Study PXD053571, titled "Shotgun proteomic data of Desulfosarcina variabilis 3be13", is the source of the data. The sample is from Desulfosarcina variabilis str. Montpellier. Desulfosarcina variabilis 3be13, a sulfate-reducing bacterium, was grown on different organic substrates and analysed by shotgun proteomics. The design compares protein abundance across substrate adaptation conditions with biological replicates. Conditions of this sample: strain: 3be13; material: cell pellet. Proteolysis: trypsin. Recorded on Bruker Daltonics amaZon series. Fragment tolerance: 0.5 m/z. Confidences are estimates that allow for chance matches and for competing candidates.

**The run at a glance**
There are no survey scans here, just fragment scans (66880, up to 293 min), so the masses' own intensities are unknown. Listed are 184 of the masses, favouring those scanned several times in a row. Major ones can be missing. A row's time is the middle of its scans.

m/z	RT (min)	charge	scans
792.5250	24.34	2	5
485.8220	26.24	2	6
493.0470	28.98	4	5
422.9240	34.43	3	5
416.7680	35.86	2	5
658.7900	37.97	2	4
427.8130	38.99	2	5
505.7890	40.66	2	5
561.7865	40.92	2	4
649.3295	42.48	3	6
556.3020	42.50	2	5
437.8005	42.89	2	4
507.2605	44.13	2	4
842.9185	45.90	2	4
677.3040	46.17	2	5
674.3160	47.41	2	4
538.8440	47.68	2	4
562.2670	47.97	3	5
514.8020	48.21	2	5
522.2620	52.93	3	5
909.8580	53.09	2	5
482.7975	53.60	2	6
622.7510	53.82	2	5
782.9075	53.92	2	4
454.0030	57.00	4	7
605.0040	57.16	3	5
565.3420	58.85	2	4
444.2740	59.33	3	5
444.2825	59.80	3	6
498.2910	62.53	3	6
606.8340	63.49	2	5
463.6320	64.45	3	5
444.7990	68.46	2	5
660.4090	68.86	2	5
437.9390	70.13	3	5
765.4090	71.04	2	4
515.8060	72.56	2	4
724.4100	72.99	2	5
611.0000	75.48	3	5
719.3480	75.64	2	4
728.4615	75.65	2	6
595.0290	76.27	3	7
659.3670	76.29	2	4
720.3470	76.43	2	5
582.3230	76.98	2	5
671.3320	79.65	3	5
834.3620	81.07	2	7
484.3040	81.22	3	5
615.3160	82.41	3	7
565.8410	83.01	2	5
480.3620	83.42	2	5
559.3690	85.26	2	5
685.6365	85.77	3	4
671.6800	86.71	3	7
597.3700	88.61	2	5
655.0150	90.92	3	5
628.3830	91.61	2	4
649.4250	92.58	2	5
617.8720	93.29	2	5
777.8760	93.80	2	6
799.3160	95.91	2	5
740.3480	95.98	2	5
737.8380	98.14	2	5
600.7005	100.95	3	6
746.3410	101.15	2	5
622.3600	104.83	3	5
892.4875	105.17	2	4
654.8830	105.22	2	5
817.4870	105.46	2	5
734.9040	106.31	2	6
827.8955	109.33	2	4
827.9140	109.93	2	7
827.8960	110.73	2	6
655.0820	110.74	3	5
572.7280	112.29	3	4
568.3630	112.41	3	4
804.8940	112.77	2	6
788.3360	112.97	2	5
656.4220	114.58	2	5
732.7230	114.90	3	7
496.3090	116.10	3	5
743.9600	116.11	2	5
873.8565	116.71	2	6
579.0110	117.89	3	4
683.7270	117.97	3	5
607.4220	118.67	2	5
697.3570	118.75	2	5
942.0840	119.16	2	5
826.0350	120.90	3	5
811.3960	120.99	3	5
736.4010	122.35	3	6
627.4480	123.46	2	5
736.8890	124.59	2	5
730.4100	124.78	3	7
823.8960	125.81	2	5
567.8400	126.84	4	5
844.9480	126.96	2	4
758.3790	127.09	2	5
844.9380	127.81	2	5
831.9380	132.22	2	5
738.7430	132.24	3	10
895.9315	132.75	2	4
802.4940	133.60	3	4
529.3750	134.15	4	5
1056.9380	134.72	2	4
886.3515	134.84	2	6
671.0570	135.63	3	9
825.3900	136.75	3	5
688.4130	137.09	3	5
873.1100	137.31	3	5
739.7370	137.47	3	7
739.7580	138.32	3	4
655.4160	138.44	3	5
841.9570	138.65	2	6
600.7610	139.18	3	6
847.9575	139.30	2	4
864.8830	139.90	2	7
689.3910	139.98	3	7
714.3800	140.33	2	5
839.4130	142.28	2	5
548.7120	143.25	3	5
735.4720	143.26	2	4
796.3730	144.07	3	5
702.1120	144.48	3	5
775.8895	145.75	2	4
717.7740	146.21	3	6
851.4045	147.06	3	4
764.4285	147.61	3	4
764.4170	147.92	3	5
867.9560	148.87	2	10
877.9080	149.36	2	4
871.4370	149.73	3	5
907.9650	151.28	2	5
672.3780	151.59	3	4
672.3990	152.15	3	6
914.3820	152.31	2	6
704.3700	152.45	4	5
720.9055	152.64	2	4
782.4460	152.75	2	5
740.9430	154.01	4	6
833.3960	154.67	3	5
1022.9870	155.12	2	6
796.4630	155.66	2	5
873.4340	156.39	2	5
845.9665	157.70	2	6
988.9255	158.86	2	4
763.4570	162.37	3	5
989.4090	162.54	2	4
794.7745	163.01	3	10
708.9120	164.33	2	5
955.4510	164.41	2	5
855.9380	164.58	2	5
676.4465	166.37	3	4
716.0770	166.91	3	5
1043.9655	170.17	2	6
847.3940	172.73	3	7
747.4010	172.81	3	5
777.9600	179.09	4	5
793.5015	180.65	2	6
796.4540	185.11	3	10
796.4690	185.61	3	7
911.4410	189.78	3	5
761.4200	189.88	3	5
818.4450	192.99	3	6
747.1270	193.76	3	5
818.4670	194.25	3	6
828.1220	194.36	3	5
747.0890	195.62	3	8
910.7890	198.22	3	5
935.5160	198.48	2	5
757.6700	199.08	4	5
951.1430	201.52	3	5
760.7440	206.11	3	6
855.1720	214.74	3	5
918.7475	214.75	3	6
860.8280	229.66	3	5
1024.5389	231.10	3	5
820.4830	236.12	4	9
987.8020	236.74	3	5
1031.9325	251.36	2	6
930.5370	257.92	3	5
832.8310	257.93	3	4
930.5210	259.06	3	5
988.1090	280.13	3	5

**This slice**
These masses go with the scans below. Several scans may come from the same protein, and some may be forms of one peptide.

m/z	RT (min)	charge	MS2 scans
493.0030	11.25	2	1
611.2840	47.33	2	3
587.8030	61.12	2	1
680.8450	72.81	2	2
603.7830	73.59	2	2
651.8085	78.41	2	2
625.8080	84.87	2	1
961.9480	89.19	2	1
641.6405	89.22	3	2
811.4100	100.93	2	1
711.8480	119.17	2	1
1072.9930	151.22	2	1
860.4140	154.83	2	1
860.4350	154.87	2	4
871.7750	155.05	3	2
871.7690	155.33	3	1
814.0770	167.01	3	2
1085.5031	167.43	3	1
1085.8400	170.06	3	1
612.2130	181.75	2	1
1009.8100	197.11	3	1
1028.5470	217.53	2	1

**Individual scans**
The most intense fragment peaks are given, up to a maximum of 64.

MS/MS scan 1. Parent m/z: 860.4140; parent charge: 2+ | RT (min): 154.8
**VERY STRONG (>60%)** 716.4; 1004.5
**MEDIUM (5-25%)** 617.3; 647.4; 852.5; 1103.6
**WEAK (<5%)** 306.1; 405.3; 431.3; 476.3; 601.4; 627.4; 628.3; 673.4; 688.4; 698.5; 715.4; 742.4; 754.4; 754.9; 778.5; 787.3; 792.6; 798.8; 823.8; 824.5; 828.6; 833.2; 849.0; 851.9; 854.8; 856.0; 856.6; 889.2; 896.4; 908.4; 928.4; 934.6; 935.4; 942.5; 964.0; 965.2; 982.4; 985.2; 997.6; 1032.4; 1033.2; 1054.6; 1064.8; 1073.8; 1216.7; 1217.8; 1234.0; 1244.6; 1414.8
Fragment ions:
m/z 405.3: y3
m/z 617.3: b6
m/z 647.4: y6
m/z 688.4: a7
m/z 716.4: b7
m/z 778.5: y7
m/z 1004.5: y9
m/z 1103.6: y10
m/z 1216.7: y11
m/z 1217.8: y11 M+1
m/z 1244.6: b12
m/z 1414.8: b14
Best match: AVDAFLVPEMGNAVMR
Confidence in the match: 99%
Source protein: Methylenetetrahydrofolate reductase (metF-1, A0A5K7Z4T8, Desulfosarcina widdelii)

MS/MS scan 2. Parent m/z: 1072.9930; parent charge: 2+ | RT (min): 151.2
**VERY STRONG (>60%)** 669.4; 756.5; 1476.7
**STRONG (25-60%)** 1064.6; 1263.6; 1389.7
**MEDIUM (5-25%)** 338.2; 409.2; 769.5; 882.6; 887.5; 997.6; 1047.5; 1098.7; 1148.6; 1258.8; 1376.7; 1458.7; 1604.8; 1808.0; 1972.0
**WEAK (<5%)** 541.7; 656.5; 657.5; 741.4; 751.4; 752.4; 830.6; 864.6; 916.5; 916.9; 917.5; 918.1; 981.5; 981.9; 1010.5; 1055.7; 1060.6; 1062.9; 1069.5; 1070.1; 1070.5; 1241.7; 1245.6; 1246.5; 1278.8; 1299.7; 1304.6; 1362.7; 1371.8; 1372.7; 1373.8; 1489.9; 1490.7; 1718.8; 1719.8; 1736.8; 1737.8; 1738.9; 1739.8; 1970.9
Fragment ions:
m/z 338.2: y2
m/z 409.2: y3
m/z 656.5: b7
m/z 657.5: b7 M+1
m/z 669.4: y5
m/z 756.5: y6
m/z 769.5: b8
m/z 864.6: b9-H2O
m/z 882.6: b9
m/z 887.5: y7
m/z 916.5: y16²⁺
m/z 997.6: b10
m/z 1047.5: y8
m/z 1070.5: a11
m/z 1098.7: b11
m/z 1148.6: y9
m/z 1258.8: b12
m/z 1263.6: y10
m/z 1376.7: y11
m/z 1389.7: b13
m/z 1458.7: b14-H2O
m/z 1476.7: b14
m/z 1604.8: y13
m/z 1808.0: b17
Best match: AIEAGVDIIDTC(+57.02)MSPYAYR
Confidence in the match: 99%
Source protein: Pyruvate carboxylase (DSCW_37250, A0A5K7Z5M5, Desulfosarcina widdelii)

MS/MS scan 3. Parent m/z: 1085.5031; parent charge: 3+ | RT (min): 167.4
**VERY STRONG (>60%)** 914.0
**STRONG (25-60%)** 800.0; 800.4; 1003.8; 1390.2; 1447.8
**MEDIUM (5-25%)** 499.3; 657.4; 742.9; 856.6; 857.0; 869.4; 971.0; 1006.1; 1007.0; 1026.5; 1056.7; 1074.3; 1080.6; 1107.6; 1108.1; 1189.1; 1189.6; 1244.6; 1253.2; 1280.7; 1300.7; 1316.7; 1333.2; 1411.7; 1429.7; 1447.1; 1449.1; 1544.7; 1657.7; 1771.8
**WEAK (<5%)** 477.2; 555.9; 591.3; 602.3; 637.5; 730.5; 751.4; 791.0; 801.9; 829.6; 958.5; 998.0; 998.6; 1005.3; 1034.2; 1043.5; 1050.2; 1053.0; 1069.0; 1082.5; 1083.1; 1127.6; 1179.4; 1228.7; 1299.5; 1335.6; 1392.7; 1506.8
Fragment ions:
m/z 477.2: b4
m/z 591.3: b5
m/z 657.4: y5
m/z 751.4: b6
m/z 1026.5: b8-NH3
m/z 1043.5: b8
m/z 1127.6: b9-NH3
m/z 1299.5: b11-NH3
m/z 1316.7: b11
m/z 1411.7: b12-H2O
m/z 1429.7: b12
m/z 1447.1: y24²⁺
m/z 1544.7: b13
m/z 1657.7: b14
m/z 1771.8: b15
Best match: TFLDNC(+57.02)EYTTAIDINPNYIKPNGMMYR
Confidence in the match: 90%
Source protein: AprA (aprA, A6YCU7, Desulfosarcina variabilis)

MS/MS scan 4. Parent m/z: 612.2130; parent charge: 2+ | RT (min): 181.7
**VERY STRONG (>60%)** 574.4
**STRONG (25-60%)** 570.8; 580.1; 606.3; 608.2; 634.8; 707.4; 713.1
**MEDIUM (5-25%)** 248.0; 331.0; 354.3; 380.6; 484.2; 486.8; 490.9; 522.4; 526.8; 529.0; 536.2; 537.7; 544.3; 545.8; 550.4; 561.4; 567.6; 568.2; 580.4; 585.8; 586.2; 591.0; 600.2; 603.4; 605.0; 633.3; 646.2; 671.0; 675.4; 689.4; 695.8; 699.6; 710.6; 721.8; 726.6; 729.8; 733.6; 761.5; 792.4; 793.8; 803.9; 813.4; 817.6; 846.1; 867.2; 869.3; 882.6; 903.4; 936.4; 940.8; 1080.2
Fragment ions: no assignments
Best match: unassigned

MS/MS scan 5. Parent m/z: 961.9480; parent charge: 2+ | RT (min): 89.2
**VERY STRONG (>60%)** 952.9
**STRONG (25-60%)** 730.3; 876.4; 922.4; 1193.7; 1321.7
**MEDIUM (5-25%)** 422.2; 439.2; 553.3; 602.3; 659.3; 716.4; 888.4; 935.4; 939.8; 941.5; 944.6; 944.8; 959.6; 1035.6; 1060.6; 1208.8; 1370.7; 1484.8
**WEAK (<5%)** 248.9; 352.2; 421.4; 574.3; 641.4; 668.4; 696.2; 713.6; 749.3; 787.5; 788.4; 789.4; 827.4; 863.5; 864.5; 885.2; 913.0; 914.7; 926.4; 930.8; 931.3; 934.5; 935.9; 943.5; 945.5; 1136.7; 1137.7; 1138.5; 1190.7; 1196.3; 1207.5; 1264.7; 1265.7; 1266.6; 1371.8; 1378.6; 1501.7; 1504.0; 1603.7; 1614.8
Fragment ions:
m/z 421.4: b4-H2O
m/z 439.2: b4
m/z 553.3: y5
m/z 574.3: a5
m/z 602.3: b5
m/z 641.4: b6-H2O
m/z 659.3: b6
m/z 716.4: y6
m/z 730.3: b7
m/z 787.5: b8
m/z 863.5: y7
m/z 876.4: y16²⁺
m/z 888.4: b9
m/z 926.4: y17²⁺
m/z 941.5: b10-H2O
m/z 952.9: p-H2O²⁺
m/z 959.6: b10
m/z 1035.6: y9
m/z 1060.6: b11
m/z 1136.7: y10
m/z 1193.7: y11
m/z 1207.5: b12
m/z 1264.7: y12
m/z 1321.7: y13
m/z 1370.7: b13
m/z 1371.8: b13 M+1
m/z 1484.8: y14
m/z 1501.7: b14
Best match: ATHEYGAGTATFYMTSSK
Confidence in the match: 99%
Source protein: AprA (aprA, A6YCU7, Desulfosarcina variabilis)

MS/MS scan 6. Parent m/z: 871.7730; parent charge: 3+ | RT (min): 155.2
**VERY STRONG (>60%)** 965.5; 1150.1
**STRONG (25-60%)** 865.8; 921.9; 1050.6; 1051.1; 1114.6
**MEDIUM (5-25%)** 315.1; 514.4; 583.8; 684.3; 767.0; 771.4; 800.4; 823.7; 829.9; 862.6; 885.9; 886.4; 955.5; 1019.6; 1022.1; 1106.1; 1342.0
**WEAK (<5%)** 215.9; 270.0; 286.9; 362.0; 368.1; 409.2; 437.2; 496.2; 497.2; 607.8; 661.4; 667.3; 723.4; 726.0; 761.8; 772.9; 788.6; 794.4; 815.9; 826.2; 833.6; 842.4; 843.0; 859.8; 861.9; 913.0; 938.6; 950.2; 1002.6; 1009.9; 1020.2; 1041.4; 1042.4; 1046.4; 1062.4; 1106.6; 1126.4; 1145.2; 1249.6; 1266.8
Fragment ions:
m/z 215.9: b3
m/z 315.1: b4
m/z 368.1: b5-H2O
m/z 437.2: y3
m/z 496.2: b6-H2O
m/z 497.2: b6-NH3
m/z 514.4: b6
m/z 684.3: b8
m/z 771.4: b9
m/z 772.9: y13²⁺
m/z 800.4: y22³⁺
m/z 823.7: y23³⁺
m/z 829.9: y14²⁺
m/z 842.4: b10
m/z 865.8: p-H2O³⁺
m/z 886.4: y15²⁺
m/z 921.9: y16²⁺
m/z 955.5: b11
m/z 965.5: y17²⁺
m/z 1022.1: y18²⁺
m/z 1050.6: y19²⁺
m/z 1114.6: y20²⁺
m/z 1150.1: y21²⁺
Best match: SGAVAQGLSAINTYIGDN(+0.98)AKEDYVR
Confidence in the match: 45%
Competing matches: SGAVAQGLSAIN(+0.98)TYIGDNAKEDYVR - 35%
Source protein: AprA (aprA, A6YCU7, Desulfosarcina variabilis), if the peptide is right

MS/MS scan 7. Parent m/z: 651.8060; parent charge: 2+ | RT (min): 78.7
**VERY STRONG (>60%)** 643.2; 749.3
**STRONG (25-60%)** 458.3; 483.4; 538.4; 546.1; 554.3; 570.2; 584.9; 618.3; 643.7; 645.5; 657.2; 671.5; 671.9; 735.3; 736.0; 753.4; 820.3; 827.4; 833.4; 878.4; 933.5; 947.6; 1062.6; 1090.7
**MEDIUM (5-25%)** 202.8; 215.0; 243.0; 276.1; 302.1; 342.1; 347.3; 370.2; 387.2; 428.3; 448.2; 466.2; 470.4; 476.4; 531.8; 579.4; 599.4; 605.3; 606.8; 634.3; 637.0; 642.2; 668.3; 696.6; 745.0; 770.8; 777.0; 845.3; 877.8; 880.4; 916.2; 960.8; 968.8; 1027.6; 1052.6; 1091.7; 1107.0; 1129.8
Fragment ions:
m/z 370.2: b4
m/z 458.3: y4
m/z 466.2: b5-NH3
m/z 483.4: b5
m/z 554.3: b6
m/z 618.3: y5
m/z 643.2: p-H2O²⁺
m/z 643.7: p-NH3²⁺
m/z 668.3: b7-NH3
m/z 749.3: y6
m/z 820.3: y7
m/z 827.4: b8-H2O
m/z 845.3: b8
m/z 933.5: y8
Best match: IANAIAMC(+57.02)DPAR
Confidence in the match: 99%
Source protein: phosphoenolpyruvate carboxykinase (GTP) (DSCO28_40230, A0A5K7ZTB4, Desulfosarcina ovata)

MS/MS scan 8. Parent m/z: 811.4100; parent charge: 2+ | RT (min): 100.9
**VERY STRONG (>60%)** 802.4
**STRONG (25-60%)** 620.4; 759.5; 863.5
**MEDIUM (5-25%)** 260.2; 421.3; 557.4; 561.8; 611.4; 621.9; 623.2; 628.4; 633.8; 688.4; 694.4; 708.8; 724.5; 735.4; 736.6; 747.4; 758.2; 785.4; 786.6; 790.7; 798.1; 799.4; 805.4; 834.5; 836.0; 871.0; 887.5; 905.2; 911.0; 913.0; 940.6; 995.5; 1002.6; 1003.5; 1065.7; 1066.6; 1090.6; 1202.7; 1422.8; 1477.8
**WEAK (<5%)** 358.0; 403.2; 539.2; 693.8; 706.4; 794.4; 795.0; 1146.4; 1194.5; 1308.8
Fragment ions:
m/z 260.2: y2
m/z 403.2: y3-NH3
m/z 539.2: b5-H2O
m/z 557.4: b5
m/z 611.4: b6-NH3
m/z 620.4: y5
m/z 628.4: b6
m/z 735.4: y6
m/z 759.5: b7
m/z 799.4: b8-NH3
m/z 802.4: p-H2O²⁺
m/z 863.5: y8
m/z 887.5: b9
m/z 1002.6: b10
m/z 1065.7: y10
m/z 1194.5: y11
m/z 1202.7: b12
m/z 1422.8: y13
Best match: AKDLEAMGADSIC(+57.02)IK
Confidence in the match: 99%
Source protein: Pyruvate carboxylase (DSCW_37250, A0A5K7Z5M5, Desulfosarcina widdelii)

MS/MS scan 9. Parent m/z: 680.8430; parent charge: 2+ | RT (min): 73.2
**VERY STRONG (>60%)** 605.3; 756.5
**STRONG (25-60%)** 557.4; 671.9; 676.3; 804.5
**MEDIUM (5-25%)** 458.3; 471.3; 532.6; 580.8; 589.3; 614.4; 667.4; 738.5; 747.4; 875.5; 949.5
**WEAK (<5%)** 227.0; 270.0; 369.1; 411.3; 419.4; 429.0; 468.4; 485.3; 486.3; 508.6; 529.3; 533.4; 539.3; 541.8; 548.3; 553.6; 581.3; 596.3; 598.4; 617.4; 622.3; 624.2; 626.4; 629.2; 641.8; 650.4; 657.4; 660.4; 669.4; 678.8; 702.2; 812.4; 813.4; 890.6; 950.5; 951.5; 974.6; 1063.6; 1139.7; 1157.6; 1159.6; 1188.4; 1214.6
Fragment ions:
m/z 458.3: a4
m/z 468.4: b4-H2O
m/z 486.3: b4
m/z 529.3: a5
m/z 539.3: b5-H2O
m/z 557.4: b5
m/z 580.8: y12²⁺
m/z 596.3: b6-H2O
m/z 605.3: y6
m/z 614.4: b6
m/z 657.4: a7
m/z 667.4: b7-H2O
m/z 671.9: p-H2O²⁺
m/z 676.3: y7
m/z 738.5: b8-H2O
m/z 747.4: y8
m/z 756.5: b8
m/z 804.5: y9
m/z 875.5: y10
m/z 974.6: y11
m/z 1157.6: b12
m/z 1214.6: b13
Best match: VTWVAGAAPSGC(+57.02)GK
Confidence in the match: 99%
Source protein: phosphoenolpyruvate carboxykinase (GTP) (DSCO28_40230, A0A5K7ZTB4, Desulfosarcina ovata)

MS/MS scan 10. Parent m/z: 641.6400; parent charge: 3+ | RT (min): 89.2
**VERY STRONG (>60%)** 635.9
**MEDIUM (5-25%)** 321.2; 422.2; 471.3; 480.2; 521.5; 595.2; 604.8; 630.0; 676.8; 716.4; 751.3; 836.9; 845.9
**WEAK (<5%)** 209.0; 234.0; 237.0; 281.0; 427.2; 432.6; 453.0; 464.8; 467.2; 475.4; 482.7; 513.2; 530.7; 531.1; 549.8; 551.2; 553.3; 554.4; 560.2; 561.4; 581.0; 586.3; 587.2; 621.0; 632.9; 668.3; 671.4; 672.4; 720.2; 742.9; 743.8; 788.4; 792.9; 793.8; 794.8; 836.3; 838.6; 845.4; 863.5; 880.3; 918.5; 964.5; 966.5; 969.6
Same neutral mass as scan 5, in a different charge state and at about the same time. The peaks in common include scan 5's y5, y6 and y7.
Fragment ions:
m/z 234.0: y2
m/z 321.2: y3
m/z 422.2: y4
m/z 471.3: b10-H2O²⁺
m/z 480.2: b10²⁺
m/z 482.7: y8²⁺
m/z 530.7: b11²⁺
m/z 553.3: y5
m/z 554.4: y5 M+1
m/z 595.2: b12-H2O²⁺
m/z 604.8: b12²⁺
m/z 635.9: p-H2O³⁺
m/z 676.8: b13-H2O²⁺
m/z 716.4: y6
m/z 751.3: b14²⁺
m/z 792.9: b15-H2O²⁺
m/z 845.9: b16²⁺
m/z 863.5: y7
m/z 964.5: y8
Best match: ATHEYGAGTATFYMTSSK
Confidence in the match: 99%
Source protein: AprA (aprA, A6YCU7, Desulfosarcina variabilis)

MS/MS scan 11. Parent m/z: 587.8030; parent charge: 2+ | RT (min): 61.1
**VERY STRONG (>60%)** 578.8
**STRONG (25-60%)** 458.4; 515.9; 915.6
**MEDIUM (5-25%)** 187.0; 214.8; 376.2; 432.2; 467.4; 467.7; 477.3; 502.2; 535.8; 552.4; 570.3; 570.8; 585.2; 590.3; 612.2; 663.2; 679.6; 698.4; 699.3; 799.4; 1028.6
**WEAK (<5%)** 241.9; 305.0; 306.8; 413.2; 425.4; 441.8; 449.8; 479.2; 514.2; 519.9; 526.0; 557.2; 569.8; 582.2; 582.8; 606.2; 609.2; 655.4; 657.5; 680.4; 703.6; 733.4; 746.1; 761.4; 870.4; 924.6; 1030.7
Fragment ions:
m/z 376.2: y4
m/z 458.4: y9²⁺
m/z 477.3: y5
m/z 515.9: y10²⁺
m/z 578.8: p-H2O²⁺
m/z 585.2: b6
m/z 590.3: y6
m/z 698.4: b7
m/z 703.6: y7
m/z 799.4: b8
m/z 870.4: b9
m/z 915.6: y9
m/z 1028.6: b11
m/z 1030.7: y10
Best match: GSDPDIITASAK
Confidence in the match: 99%
Source protein: 2-isopropylmalate synthase (leuA_1, A0A5K7ZCT2, Desulfosarcina widdelii)

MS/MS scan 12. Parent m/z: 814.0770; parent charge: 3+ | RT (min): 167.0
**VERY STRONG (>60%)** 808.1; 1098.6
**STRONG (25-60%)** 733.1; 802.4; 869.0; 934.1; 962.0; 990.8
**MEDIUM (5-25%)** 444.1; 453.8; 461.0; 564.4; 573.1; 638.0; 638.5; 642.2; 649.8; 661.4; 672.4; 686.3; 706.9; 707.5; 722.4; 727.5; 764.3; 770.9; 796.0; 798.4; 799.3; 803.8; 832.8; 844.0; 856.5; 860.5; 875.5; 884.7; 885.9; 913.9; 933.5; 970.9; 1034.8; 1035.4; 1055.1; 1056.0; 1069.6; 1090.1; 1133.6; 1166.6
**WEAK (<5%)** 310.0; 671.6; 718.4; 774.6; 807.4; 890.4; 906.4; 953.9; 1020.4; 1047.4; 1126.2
Fragment ions:
m/z 461.0: b4
m/z 564.4: y10²⁺
m/z 638.0: y11²⁺
m/z 733.1: y20³⁺
m/z 764.3: b14²⁺ or y13²⁺
m/z 799.3: y7 or b8-H2O
m/z 808.1: p-H2O³⁺
m/z 869.0: y15²⁺
m/z 933.5: y16²⁺
m/z 962.0: y17²⁺
m/z 990.8: y18²⁺
m/z 1020.4: b19²⁺
m/z 1055.1: y19²⁺
m/z 1098.6: y20²⁺
m/z 1133.6: b21²⁺
m/z 1166.6: b11
Best match: MLSEGGELPDHFGRDEVVAILR
Confidence in the match: 99%
Source protein: sulfate adenylyltransferase (sat, A0A5K7Z5Z7, Desulfosarcina widdelii)

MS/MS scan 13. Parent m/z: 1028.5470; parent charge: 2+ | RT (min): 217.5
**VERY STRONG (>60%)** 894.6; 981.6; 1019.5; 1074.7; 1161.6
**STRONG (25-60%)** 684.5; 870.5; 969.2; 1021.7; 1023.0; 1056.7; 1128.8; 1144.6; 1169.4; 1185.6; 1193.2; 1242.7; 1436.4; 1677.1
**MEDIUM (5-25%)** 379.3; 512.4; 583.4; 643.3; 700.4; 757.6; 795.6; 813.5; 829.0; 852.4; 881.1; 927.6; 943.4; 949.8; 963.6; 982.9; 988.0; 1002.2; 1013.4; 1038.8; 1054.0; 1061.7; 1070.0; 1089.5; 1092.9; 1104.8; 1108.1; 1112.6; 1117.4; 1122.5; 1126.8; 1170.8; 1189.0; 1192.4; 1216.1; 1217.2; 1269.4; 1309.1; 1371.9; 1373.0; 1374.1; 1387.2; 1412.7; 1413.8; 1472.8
Fragment ions:
m/z 379.3: y3
m/z 512.4: b5-H2O
m/z 583.4: y5
m/z 684.5: y6
m/z 700.4: b7
m/z 795.6: b8-H2O
m/z 813.5: b8
m/z 829.0: y16²⁺
m/z 870.5: b9
m/z 894.6: y8
m/z 927.6: b10
m/z 963.6: y9-H2O
m/z 981.6: y9
m/z 1019.5: p-H2O²⁺
m/z 1056.7: b11-H2O
m/z 1074.7: b11
m/z 1128.8: y10
m/z 1161.6: b12
m/z 1185.6: y11
m/z 1242.7: y12
m/z 1371.9: b14
m/z 1373.0: b14 M+1
m/z 1412.7: y14
m/z 1413.8: y14 M+1
m/z 1472.8: b15
m/z 1677.1: b17
Best match: GDLIMIGIGGFSPITGFMTK at M+1
Confidence in the match: 50%
Competing matches: GDLIMIGIGGFSPLTGFMTK at M+1 - 50%
Source protein: sulfate adenylyltransferase (sat, A0A5K7Z5Z7, Desulfosarcina widdelii)

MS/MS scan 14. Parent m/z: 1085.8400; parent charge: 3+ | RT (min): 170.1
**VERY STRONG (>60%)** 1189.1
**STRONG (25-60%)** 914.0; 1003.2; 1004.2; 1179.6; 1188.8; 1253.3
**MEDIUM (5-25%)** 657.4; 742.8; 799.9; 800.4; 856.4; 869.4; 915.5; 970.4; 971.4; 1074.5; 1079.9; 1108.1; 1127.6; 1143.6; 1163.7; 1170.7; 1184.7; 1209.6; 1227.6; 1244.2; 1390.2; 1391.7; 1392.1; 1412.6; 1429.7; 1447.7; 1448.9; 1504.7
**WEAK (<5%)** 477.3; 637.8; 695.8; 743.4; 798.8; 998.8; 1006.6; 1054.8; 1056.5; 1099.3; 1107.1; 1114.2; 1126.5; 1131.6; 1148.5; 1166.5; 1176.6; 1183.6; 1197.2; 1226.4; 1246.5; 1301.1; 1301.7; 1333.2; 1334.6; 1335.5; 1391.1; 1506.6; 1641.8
Compared with scan 3, this peptide measures about 1.01 Da heavier. Shared peaks include scan 3's b4, b12 and y5.
Fragment ions:
m/z 477.3: b4
m/z 657.4: y5
m/z 742.8: y12²⁺
m/z 799.9: y13²⁺
m/z 856.4: y14²⁺
m/z 869.4: y7
m/z 914.0: y15²⁺
m/z 970.4: y16²⁺
m/z 1003.2: y25³⁺
m/z 1056.5: y18²⁺
m/z 1079.9: p-H2O³⁺
m/z 1107.1: y19²⁺
m/z 1126.5: b9-H2O
m/z 1127.6: b9-NH3
m/z 1179.6: y20-H2O²⁺
m/z 1188.8: y20²⁺
m/z 1227.6: b10-H2O
m/z 1244.2: y21-H2O²⁺
m/z 1253.3: y21²⁺
m/z 1333.2: y22²⁺
m/z 1390.2: y23²⁺
m/z 1412.6: b12-NH3
m/z 1429.7: b12
m/z 1447.7: y24²⁺
Best match: TFLDNC(+57.02)EYTTAIDINPNYIKPN(+0.98)GMMYR
Confidence in the match: 95%
Source protein: AprA (aprA, A6YCU7, Desulfosarcina variabilis)

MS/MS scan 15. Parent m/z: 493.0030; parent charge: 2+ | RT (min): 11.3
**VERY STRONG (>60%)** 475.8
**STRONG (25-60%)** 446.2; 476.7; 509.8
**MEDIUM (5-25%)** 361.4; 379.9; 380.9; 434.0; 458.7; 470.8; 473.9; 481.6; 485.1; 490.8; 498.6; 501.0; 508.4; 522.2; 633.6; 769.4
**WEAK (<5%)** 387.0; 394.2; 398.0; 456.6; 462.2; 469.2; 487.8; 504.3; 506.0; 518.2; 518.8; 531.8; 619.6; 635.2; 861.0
Fragment ions: no assignments
Best match: none found

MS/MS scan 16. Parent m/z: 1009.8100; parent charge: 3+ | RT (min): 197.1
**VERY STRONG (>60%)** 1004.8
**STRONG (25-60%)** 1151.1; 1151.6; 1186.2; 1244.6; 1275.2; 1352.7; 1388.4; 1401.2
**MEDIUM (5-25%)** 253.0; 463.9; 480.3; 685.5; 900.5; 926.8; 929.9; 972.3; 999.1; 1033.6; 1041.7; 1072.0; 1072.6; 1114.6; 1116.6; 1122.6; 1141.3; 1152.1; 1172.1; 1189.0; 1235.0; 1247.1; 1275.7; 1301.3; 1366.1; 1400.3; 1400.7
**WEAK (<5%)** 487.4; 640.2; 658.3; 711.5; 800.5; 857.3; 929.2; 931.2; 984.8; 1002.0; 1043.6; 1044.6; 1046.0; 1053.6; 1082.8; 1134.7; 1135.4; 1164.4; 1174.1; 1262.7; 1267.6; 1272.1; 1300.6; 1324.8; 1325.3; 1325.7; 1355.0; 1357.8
Fragment ions:
m/z 253.0: b2
m/z 463.9: y9²⁺
m/z 480.3: b5
m/z 487.4: y5
m/z 685.5: y7
m/z 1004.8: y18²⁺
m/z 1033.6: y19²⁺
m/z 1041.7: y10
m/z 1122.6: a11
m/z 1172.1: b21²⁺
m/z 1189.0: y21²⁺
m/z 1352.7: y25²⁺
m/z 1388.4: y26²⁺
Best match: DHAGVGDFYGMFEAQTIFDKIPTPEGGK
Confidence in the match: 90%
Source protein: sulfate adenylyltransferase (sat, A0A5K7Z5Z7, Desulfosarcina widdelii)

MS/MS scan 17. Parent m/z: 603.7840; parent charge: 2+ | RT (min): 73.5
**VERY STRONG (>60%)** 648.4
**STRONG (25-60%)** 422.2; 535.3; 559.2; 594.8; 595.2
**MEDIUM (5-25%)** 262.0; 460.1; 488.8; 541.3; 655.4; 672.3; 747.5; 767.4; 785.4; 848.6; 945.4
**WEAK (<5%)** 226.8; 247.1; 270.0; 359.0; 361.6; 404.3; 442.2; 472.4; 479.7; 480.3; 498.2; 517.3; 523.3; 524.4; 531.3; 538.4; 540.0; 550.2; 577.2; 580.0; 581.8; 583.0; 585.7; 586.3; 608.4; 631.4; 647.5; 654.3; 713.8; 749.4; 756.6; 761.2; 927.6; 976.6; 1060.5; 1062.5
Fragment ions:
m/z 262.0: y2
m/z 359.0: b3
m/z 422.2: y3
m/z 460.1: b4
m/z 479.7: y8-H2O²⁺
m/z 488.8: y8²⁺
m/z 535.3: y4
m/z 541.3: b5-H2O
m/z 559.2: b5
m/z 594.8: p-H2O²⁺
m/z 648.4: y5
m/z 654.3: b6-H2O
m/z 655.4: b6-NH3
m/z 672.3: b6
m/z 747.5: y6
m/z 767.4: b7-H2O
m/z 785.4: b7
m/z 848.6: y7
m/z 945.4: b8
Best match: DDQTVLLC(+57.02)DK
Confidence in the match: 99%
Source protein: AprA (aprA, A6YCU7, Desulfosarcina variabilis)

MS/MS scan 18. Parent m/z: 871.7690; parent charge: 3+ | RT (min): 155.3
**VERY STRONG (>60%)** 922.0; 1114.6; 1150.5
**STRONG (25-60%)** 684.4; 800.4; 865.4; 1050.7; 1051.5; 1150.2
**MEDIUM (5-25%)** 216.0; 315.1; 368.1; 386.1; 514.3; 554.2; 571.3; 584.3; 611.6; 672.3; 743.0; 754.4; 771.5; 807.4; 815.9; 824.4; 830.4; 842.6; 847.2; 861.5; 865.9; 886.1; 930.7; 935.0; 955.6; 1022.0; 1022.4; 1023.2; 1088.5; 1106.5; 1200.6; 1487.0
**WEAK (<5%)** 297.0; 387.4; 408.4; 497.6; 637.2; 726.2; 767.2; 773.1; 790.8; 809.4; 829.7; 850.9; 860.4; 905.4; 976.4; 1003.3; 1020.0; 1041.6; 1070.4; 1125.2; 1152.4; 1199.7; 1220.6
Fragment ions:
m/z 315.1: b4
m/z 514.3: b6
m/z 571.3: b7
m/z 584.3: y10²⁺
m/z 684.4: b8
m/z 754.4: b9-NH3
m/z 771.5: b9
m/z 773.1: y13²⁺
m/z 800.4: y22³⁺
m/z 809.4: y6
m/z 842.6: b10
m/z 865.9: p-H2O³⁺
m/z 922.0: y16²⁺
m/z 955.6: b11
m/z 1022.0: y18²⁺
m/z 1050.7: y19²⁺
m/z 1114.6: y20²⁺
m/z 1150.2: y21²⁺
m/z 1199.7: y22²⁺
Best match: SGAVAQGLSAINTYIGDN(+0.98)AKEDYVR
Confidence in the match: 75%
Competing matches: SGAVAQGLSAIN(+0.98)TYIGDNAKEDYVR - 5%
Source protein: AprA (aprA, A6YCU7, Desulfosarcina variabilis), if the peptide is right

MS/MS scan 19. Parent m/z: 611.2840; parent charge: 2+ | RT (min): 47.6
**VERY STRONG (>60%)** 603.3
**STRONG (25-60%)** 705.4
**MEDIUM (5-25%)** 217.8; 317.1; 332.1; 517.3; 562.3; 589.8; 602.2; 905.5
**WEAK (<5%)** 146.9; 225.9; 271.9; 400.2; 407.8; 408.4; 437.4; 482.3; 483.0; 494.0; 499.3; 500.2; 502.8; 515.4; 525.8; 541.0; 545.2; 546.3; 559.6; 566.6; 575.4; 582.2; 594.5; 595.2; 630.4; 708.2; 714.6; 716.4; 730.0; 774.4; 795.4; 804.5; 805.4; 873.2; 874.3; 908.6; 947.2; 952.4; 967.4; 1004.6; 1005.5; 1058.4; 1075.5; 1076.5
Fragment ions:
m/z 317.1: b3
m/z 332.1: y4
m/z 499.3: b5-H2O
m/z 517.3: b5
m/z 545.2: y6
m/z 602.2: p-H2O²⁺
m/z 705.4: y7
m/z 804.5: y8
m/z 905.5: y9
m/z 947.2: b9
m/z 1075.5: b11
Best match: GC(+57.02)VTVC(+57.02)NVGGAK
Confidence in the match: 99%
Source protein: Zinc-finger protein (DSCO28_39860, A0A5K7ZT96, Desulfosarcina ovata)

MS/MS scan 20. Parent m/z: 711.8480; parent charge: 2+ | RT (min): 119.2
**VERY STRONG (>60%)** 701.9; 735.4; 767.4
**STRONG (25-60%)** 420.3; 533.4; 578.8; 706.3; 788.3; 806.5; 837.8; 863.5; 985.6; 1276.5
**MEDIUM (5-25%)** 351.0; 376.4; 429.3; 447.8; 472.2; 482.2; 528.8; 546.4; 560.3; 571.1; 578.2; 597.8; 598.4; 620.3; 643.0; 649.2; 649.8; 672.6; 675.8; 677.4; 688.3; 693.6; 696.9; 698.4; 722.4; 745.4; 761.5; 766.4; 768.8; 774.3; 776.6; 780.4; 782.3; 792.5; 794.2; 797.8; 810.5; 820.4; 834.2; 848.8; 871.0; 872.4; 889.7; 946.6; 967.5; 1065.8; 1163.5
Against scan 8, the neutral mass is about 199.12 Da lighter. Recurring here: scan 8's y5, y6, y8 and y10. Shifted by that mass: that scan's b6 to 429.3 (b4 here), b7 to 560.3 (b5 here), b9 to 688.3 (b7 here).
Fragment ions:
m/z 420.3: y3
m/z 429.3: b4
m/z 533.4: y4
m/z 560.3: b5
m/z 597.8: y11²⁺
m/z 620.3: y5
m/z 688.3: b7
m/z 735.4: y6
m/z 806.5: y7
m/z 863.5: y8
m/z 872.4: b9-H2O
m/z 1065.8: y10
m/z 1163.5: b11
m/z 1276.5: b12
Best match: DLEAMGADSIC(+57.02)IK
Confidence in the match: 99%
Source protein: Pyruvate carboxylase (DSCW_37250, A0A5K7Z5M5, Desulfosarcina widdelii)

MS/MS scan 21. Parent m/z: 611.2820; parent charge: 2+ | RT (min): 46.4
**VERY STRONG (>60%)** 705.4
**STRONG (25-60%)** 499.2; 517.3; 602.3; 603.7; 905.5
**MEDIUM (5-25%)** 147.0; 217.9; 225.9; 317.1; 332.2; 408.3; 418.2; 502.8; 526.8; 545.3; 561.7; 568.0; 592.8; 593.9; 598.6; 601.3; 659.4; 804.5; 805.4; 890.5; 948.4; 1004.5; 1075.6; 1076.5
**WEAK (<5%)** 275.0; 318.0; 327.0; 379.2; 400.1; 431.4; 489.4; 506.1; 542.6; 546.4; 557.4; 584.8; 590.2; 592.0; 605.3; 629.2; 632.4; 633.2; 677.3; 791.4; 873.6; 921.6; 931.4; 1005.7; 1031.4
The same precursor as scan 19. Shared peaks include scan 19's b3, b5, b11, y4, y6, y7, y8 and y9.
Fragment ions:
m/z 147.0: y1
m/z 317.1: b3
m/z 332.2: y4
m/z 418.2: b4
m/z 431.4: y5
m/z 489.4: a5
m/z 499.2: b5-H2O
m/z 502.8: y10²⁺
m/z 517.3: b5
m/z 545.3: y6
m/z 546.4: y6 M+1
m/z 602.3: p-H2O²⁺
m/z 659.4: b6-H2O
m/z 677.3: b6
m/z 705.4: y7
m/z 791.4: b7
m/z 804.5: y8
m/z 890.5: b8
m/z 905.5: y9
m/z 1004.5: y10
m/z 1005.7: y10 M+1
m/z 1075.6: b11
m/z 1076.5: b11 M+1
Best match: GC(+57.02)VTVC(+57.02)NVGGAK
Confidence in the match: 99%
Source protein: Zinc-finger protein (DSCO28_39860, A0A5K7ZT96, Desulfosarcina ovata)

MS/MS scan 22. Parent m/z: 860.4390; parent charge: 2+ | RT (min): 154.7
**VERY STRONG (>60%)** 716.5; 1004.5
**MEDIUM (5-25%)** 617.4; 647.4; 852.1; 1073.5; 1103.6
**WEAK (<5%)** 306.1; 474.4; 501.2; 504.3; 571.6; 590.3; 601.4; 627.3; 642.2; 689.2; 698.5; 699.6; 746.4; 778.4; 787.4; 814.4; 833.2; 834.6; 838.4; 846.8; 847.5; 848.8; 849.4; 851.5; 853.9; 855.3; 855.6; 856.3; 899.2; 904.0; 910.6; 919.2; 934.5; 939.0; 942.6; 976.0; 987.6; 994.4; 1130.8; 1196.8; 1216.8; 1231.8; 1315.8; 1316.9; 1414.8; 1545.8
Same precursor as scan 1 and at about the same time. Shared peaks include that scan's b6, b7, b14, y6, y9 and y10.
Fragment ions:
m/z 617.4: b6
m/z 647.4: y6
m/z 716.5: b7
m/z 851.5: p-H2O²⁺
m/z 1004.5: y9
m/z 1073.5: b10
m/z 1103.6: y10
m/z 1414.8: b14
Best match: AVDAFLVPEMGNAVMR
Confidence in the match: 99%
Source protein: Methylenetetrahydrofolate reductase (metF-1, A0A5K7Z4T8, Desulfosarcina widdelii)

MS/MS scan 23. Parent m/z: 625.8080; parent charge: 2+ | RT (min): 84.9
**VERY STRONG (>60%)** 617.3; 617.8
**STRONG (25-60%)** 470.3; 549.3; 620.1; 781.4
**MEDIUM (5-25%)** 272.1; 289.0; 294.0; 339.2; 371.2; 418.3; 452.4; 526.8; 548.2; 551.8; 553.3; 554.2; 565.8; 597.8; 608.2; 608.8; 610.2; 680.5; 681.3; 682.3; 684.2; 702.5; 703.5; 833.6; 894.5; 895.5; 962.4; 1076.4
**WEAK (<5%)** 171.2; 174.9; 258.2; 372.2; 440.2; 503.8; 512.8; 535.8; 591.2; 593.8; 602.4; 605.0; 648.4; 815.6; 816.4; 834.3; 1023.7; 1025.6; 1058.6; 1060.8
Fragment ions:
m/z 272.1: y2-NH3
m/z 289.0: y2
m/z 339.2: b4-H2O
m/z 418.3: y3
m/z 452.4: b5-H2O
m/z 470.3: b5
m/z 548.2: y9²⁺
m/z 549.3: y4
m/z 553.3: b6-H2O
m/z 617.3: p-H2O²⁺
m/z 617.8: p-NH3²⁺
m/z 680.5: y5
m/z 684.2: b7-H2O
m/z 702.5: b7
m/z 703.5: b7 M+1
m/z 781.4: y6
m/z 833.6: b8
m/z 894.5: y7
m/z 962.4: b9
m/z 1023.7: y8
m/z 1058.6: b10-H2O
Best match: VGAELTMMENR
Confidence in the match: 99%
Source protein: AprA (aprA, A6YCU7, Desulfosarcina variabilis)

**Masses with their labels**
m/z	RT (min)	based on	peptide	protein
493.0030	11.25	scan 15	unassigned	-
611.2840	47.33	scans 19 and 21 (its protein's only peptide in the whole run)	GC(+57.02)VTVC(+57.02)NVGGAK	Zinc-finger protein (A0A5K7ZT96) (rests on one peptide)
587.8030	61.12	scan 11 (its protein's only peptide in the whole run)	GSDPDIITASAK	2-isopropylmalate synthase (A0A5K7ZCT2) (rests on one peptide)
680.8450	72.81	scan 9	VTWVAGAAPSGC(+57.02)GK	phosphoenolpyruvate carboxykinase (GTP) (A0A5K7ZTB4)
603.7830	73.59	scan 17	DDQTVLLC(+57.02)DK	aprA
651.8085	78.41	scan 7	IANAIAMC(+57.02)DPAR	phosphoenolpyruvate carboxykinase (GTP) (A0A5K7ZTB4)
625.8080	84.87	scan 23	VGAELTMMENR	aprA
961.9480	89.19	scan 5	ATHEYGAGTATFYMTSSK	aprA
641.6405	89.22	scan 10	ATHEYGAGTATFYMTSSK	aprA
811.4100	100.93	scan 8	AKDLEAMGADSIC(+57.02)IK	Pyruvate carboxylase (A0A5K7Z5M5)
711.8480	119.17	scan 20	DLEAMGADSIC(+57.02)IK	Pyruvate carboxylase (A0A5K7Z5M5)
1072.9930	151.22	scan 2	AIEAGVDIIDTC(+57.02)MSPYAYR	Pyruvate carboxylase (A0A5K7Z5M5)
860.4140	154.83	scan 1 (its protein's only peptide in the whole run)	AVDAFLVPEMGNAVMR	metF-1 (rests on one peptide)
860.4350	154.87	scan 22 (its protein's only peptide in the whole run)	AVDAFLVPEMGNAVMR	metF-1 (rests on one peptide)
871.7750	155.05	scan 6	SGAVAQGLSAINTYIGDN(+0.98)AKEDYVR (only a guess)	aprA, if the peptide is right
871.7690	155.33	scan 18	SGAVAQGLSAINTYIGDN(+0.98)AKEDYVR (uncertain)	aprA, if the peptide is right
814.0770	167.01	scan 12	MLSEGGELPDHFGRDEVVAILR	sat
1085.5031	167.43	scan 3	TFLDNC(+57.02)EYTTAIDINPNYIKPNGMMYR	aprA
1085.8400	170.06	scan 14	TFLDNC(+57.02)EYTTAIDINPNYIKPN(+0.98)GMMYR	aprA
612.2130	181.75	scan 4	unassigned	-
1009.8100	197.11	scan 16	DHAGVGDFYGMFEAQTIFDKIPTPEGGK	sat
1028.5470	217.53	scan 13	GDLIMIGIGGFSPITGFMTK at M+1 (I or L uncertain)	sat

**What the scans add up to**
- Scans 2, 8 and 20: 3 peptides of Pyruvate carboxylase (DSCW_37250, A0A5K7Z5M5, Desulfosarcina widdelii). These scans cover residues 187-201 and 245-263 of its 676 residues.
- Scans 3, 5, 10, 14, 17 and 23: 4 peptides of AprA (aprA, A6YCU7, Desulfosarcina variabilis). These scans cover residues 48-57, 262-272, 512-538 and 542-559 of its 612 residues. Scans 6 and 18 may belong here too.
- Scans 7 and 9: 2 peptides of phosphoenolpyruvate carboxykinase (GTP) (DSCO28_40230, A0A5K7ZTB4, Desulfosarcina ovata). These scans cover residues 51-62 and 282-295 of its 653 residues.
- Scans 12, 13 and 16: 3 peptides of sulfate adenylyltransferase (sat, A0A5K7Z5Z7, Desulfosarcina widdelii). These scans cover residues 44-63, 309-336 and 381-402 of its 423 residues.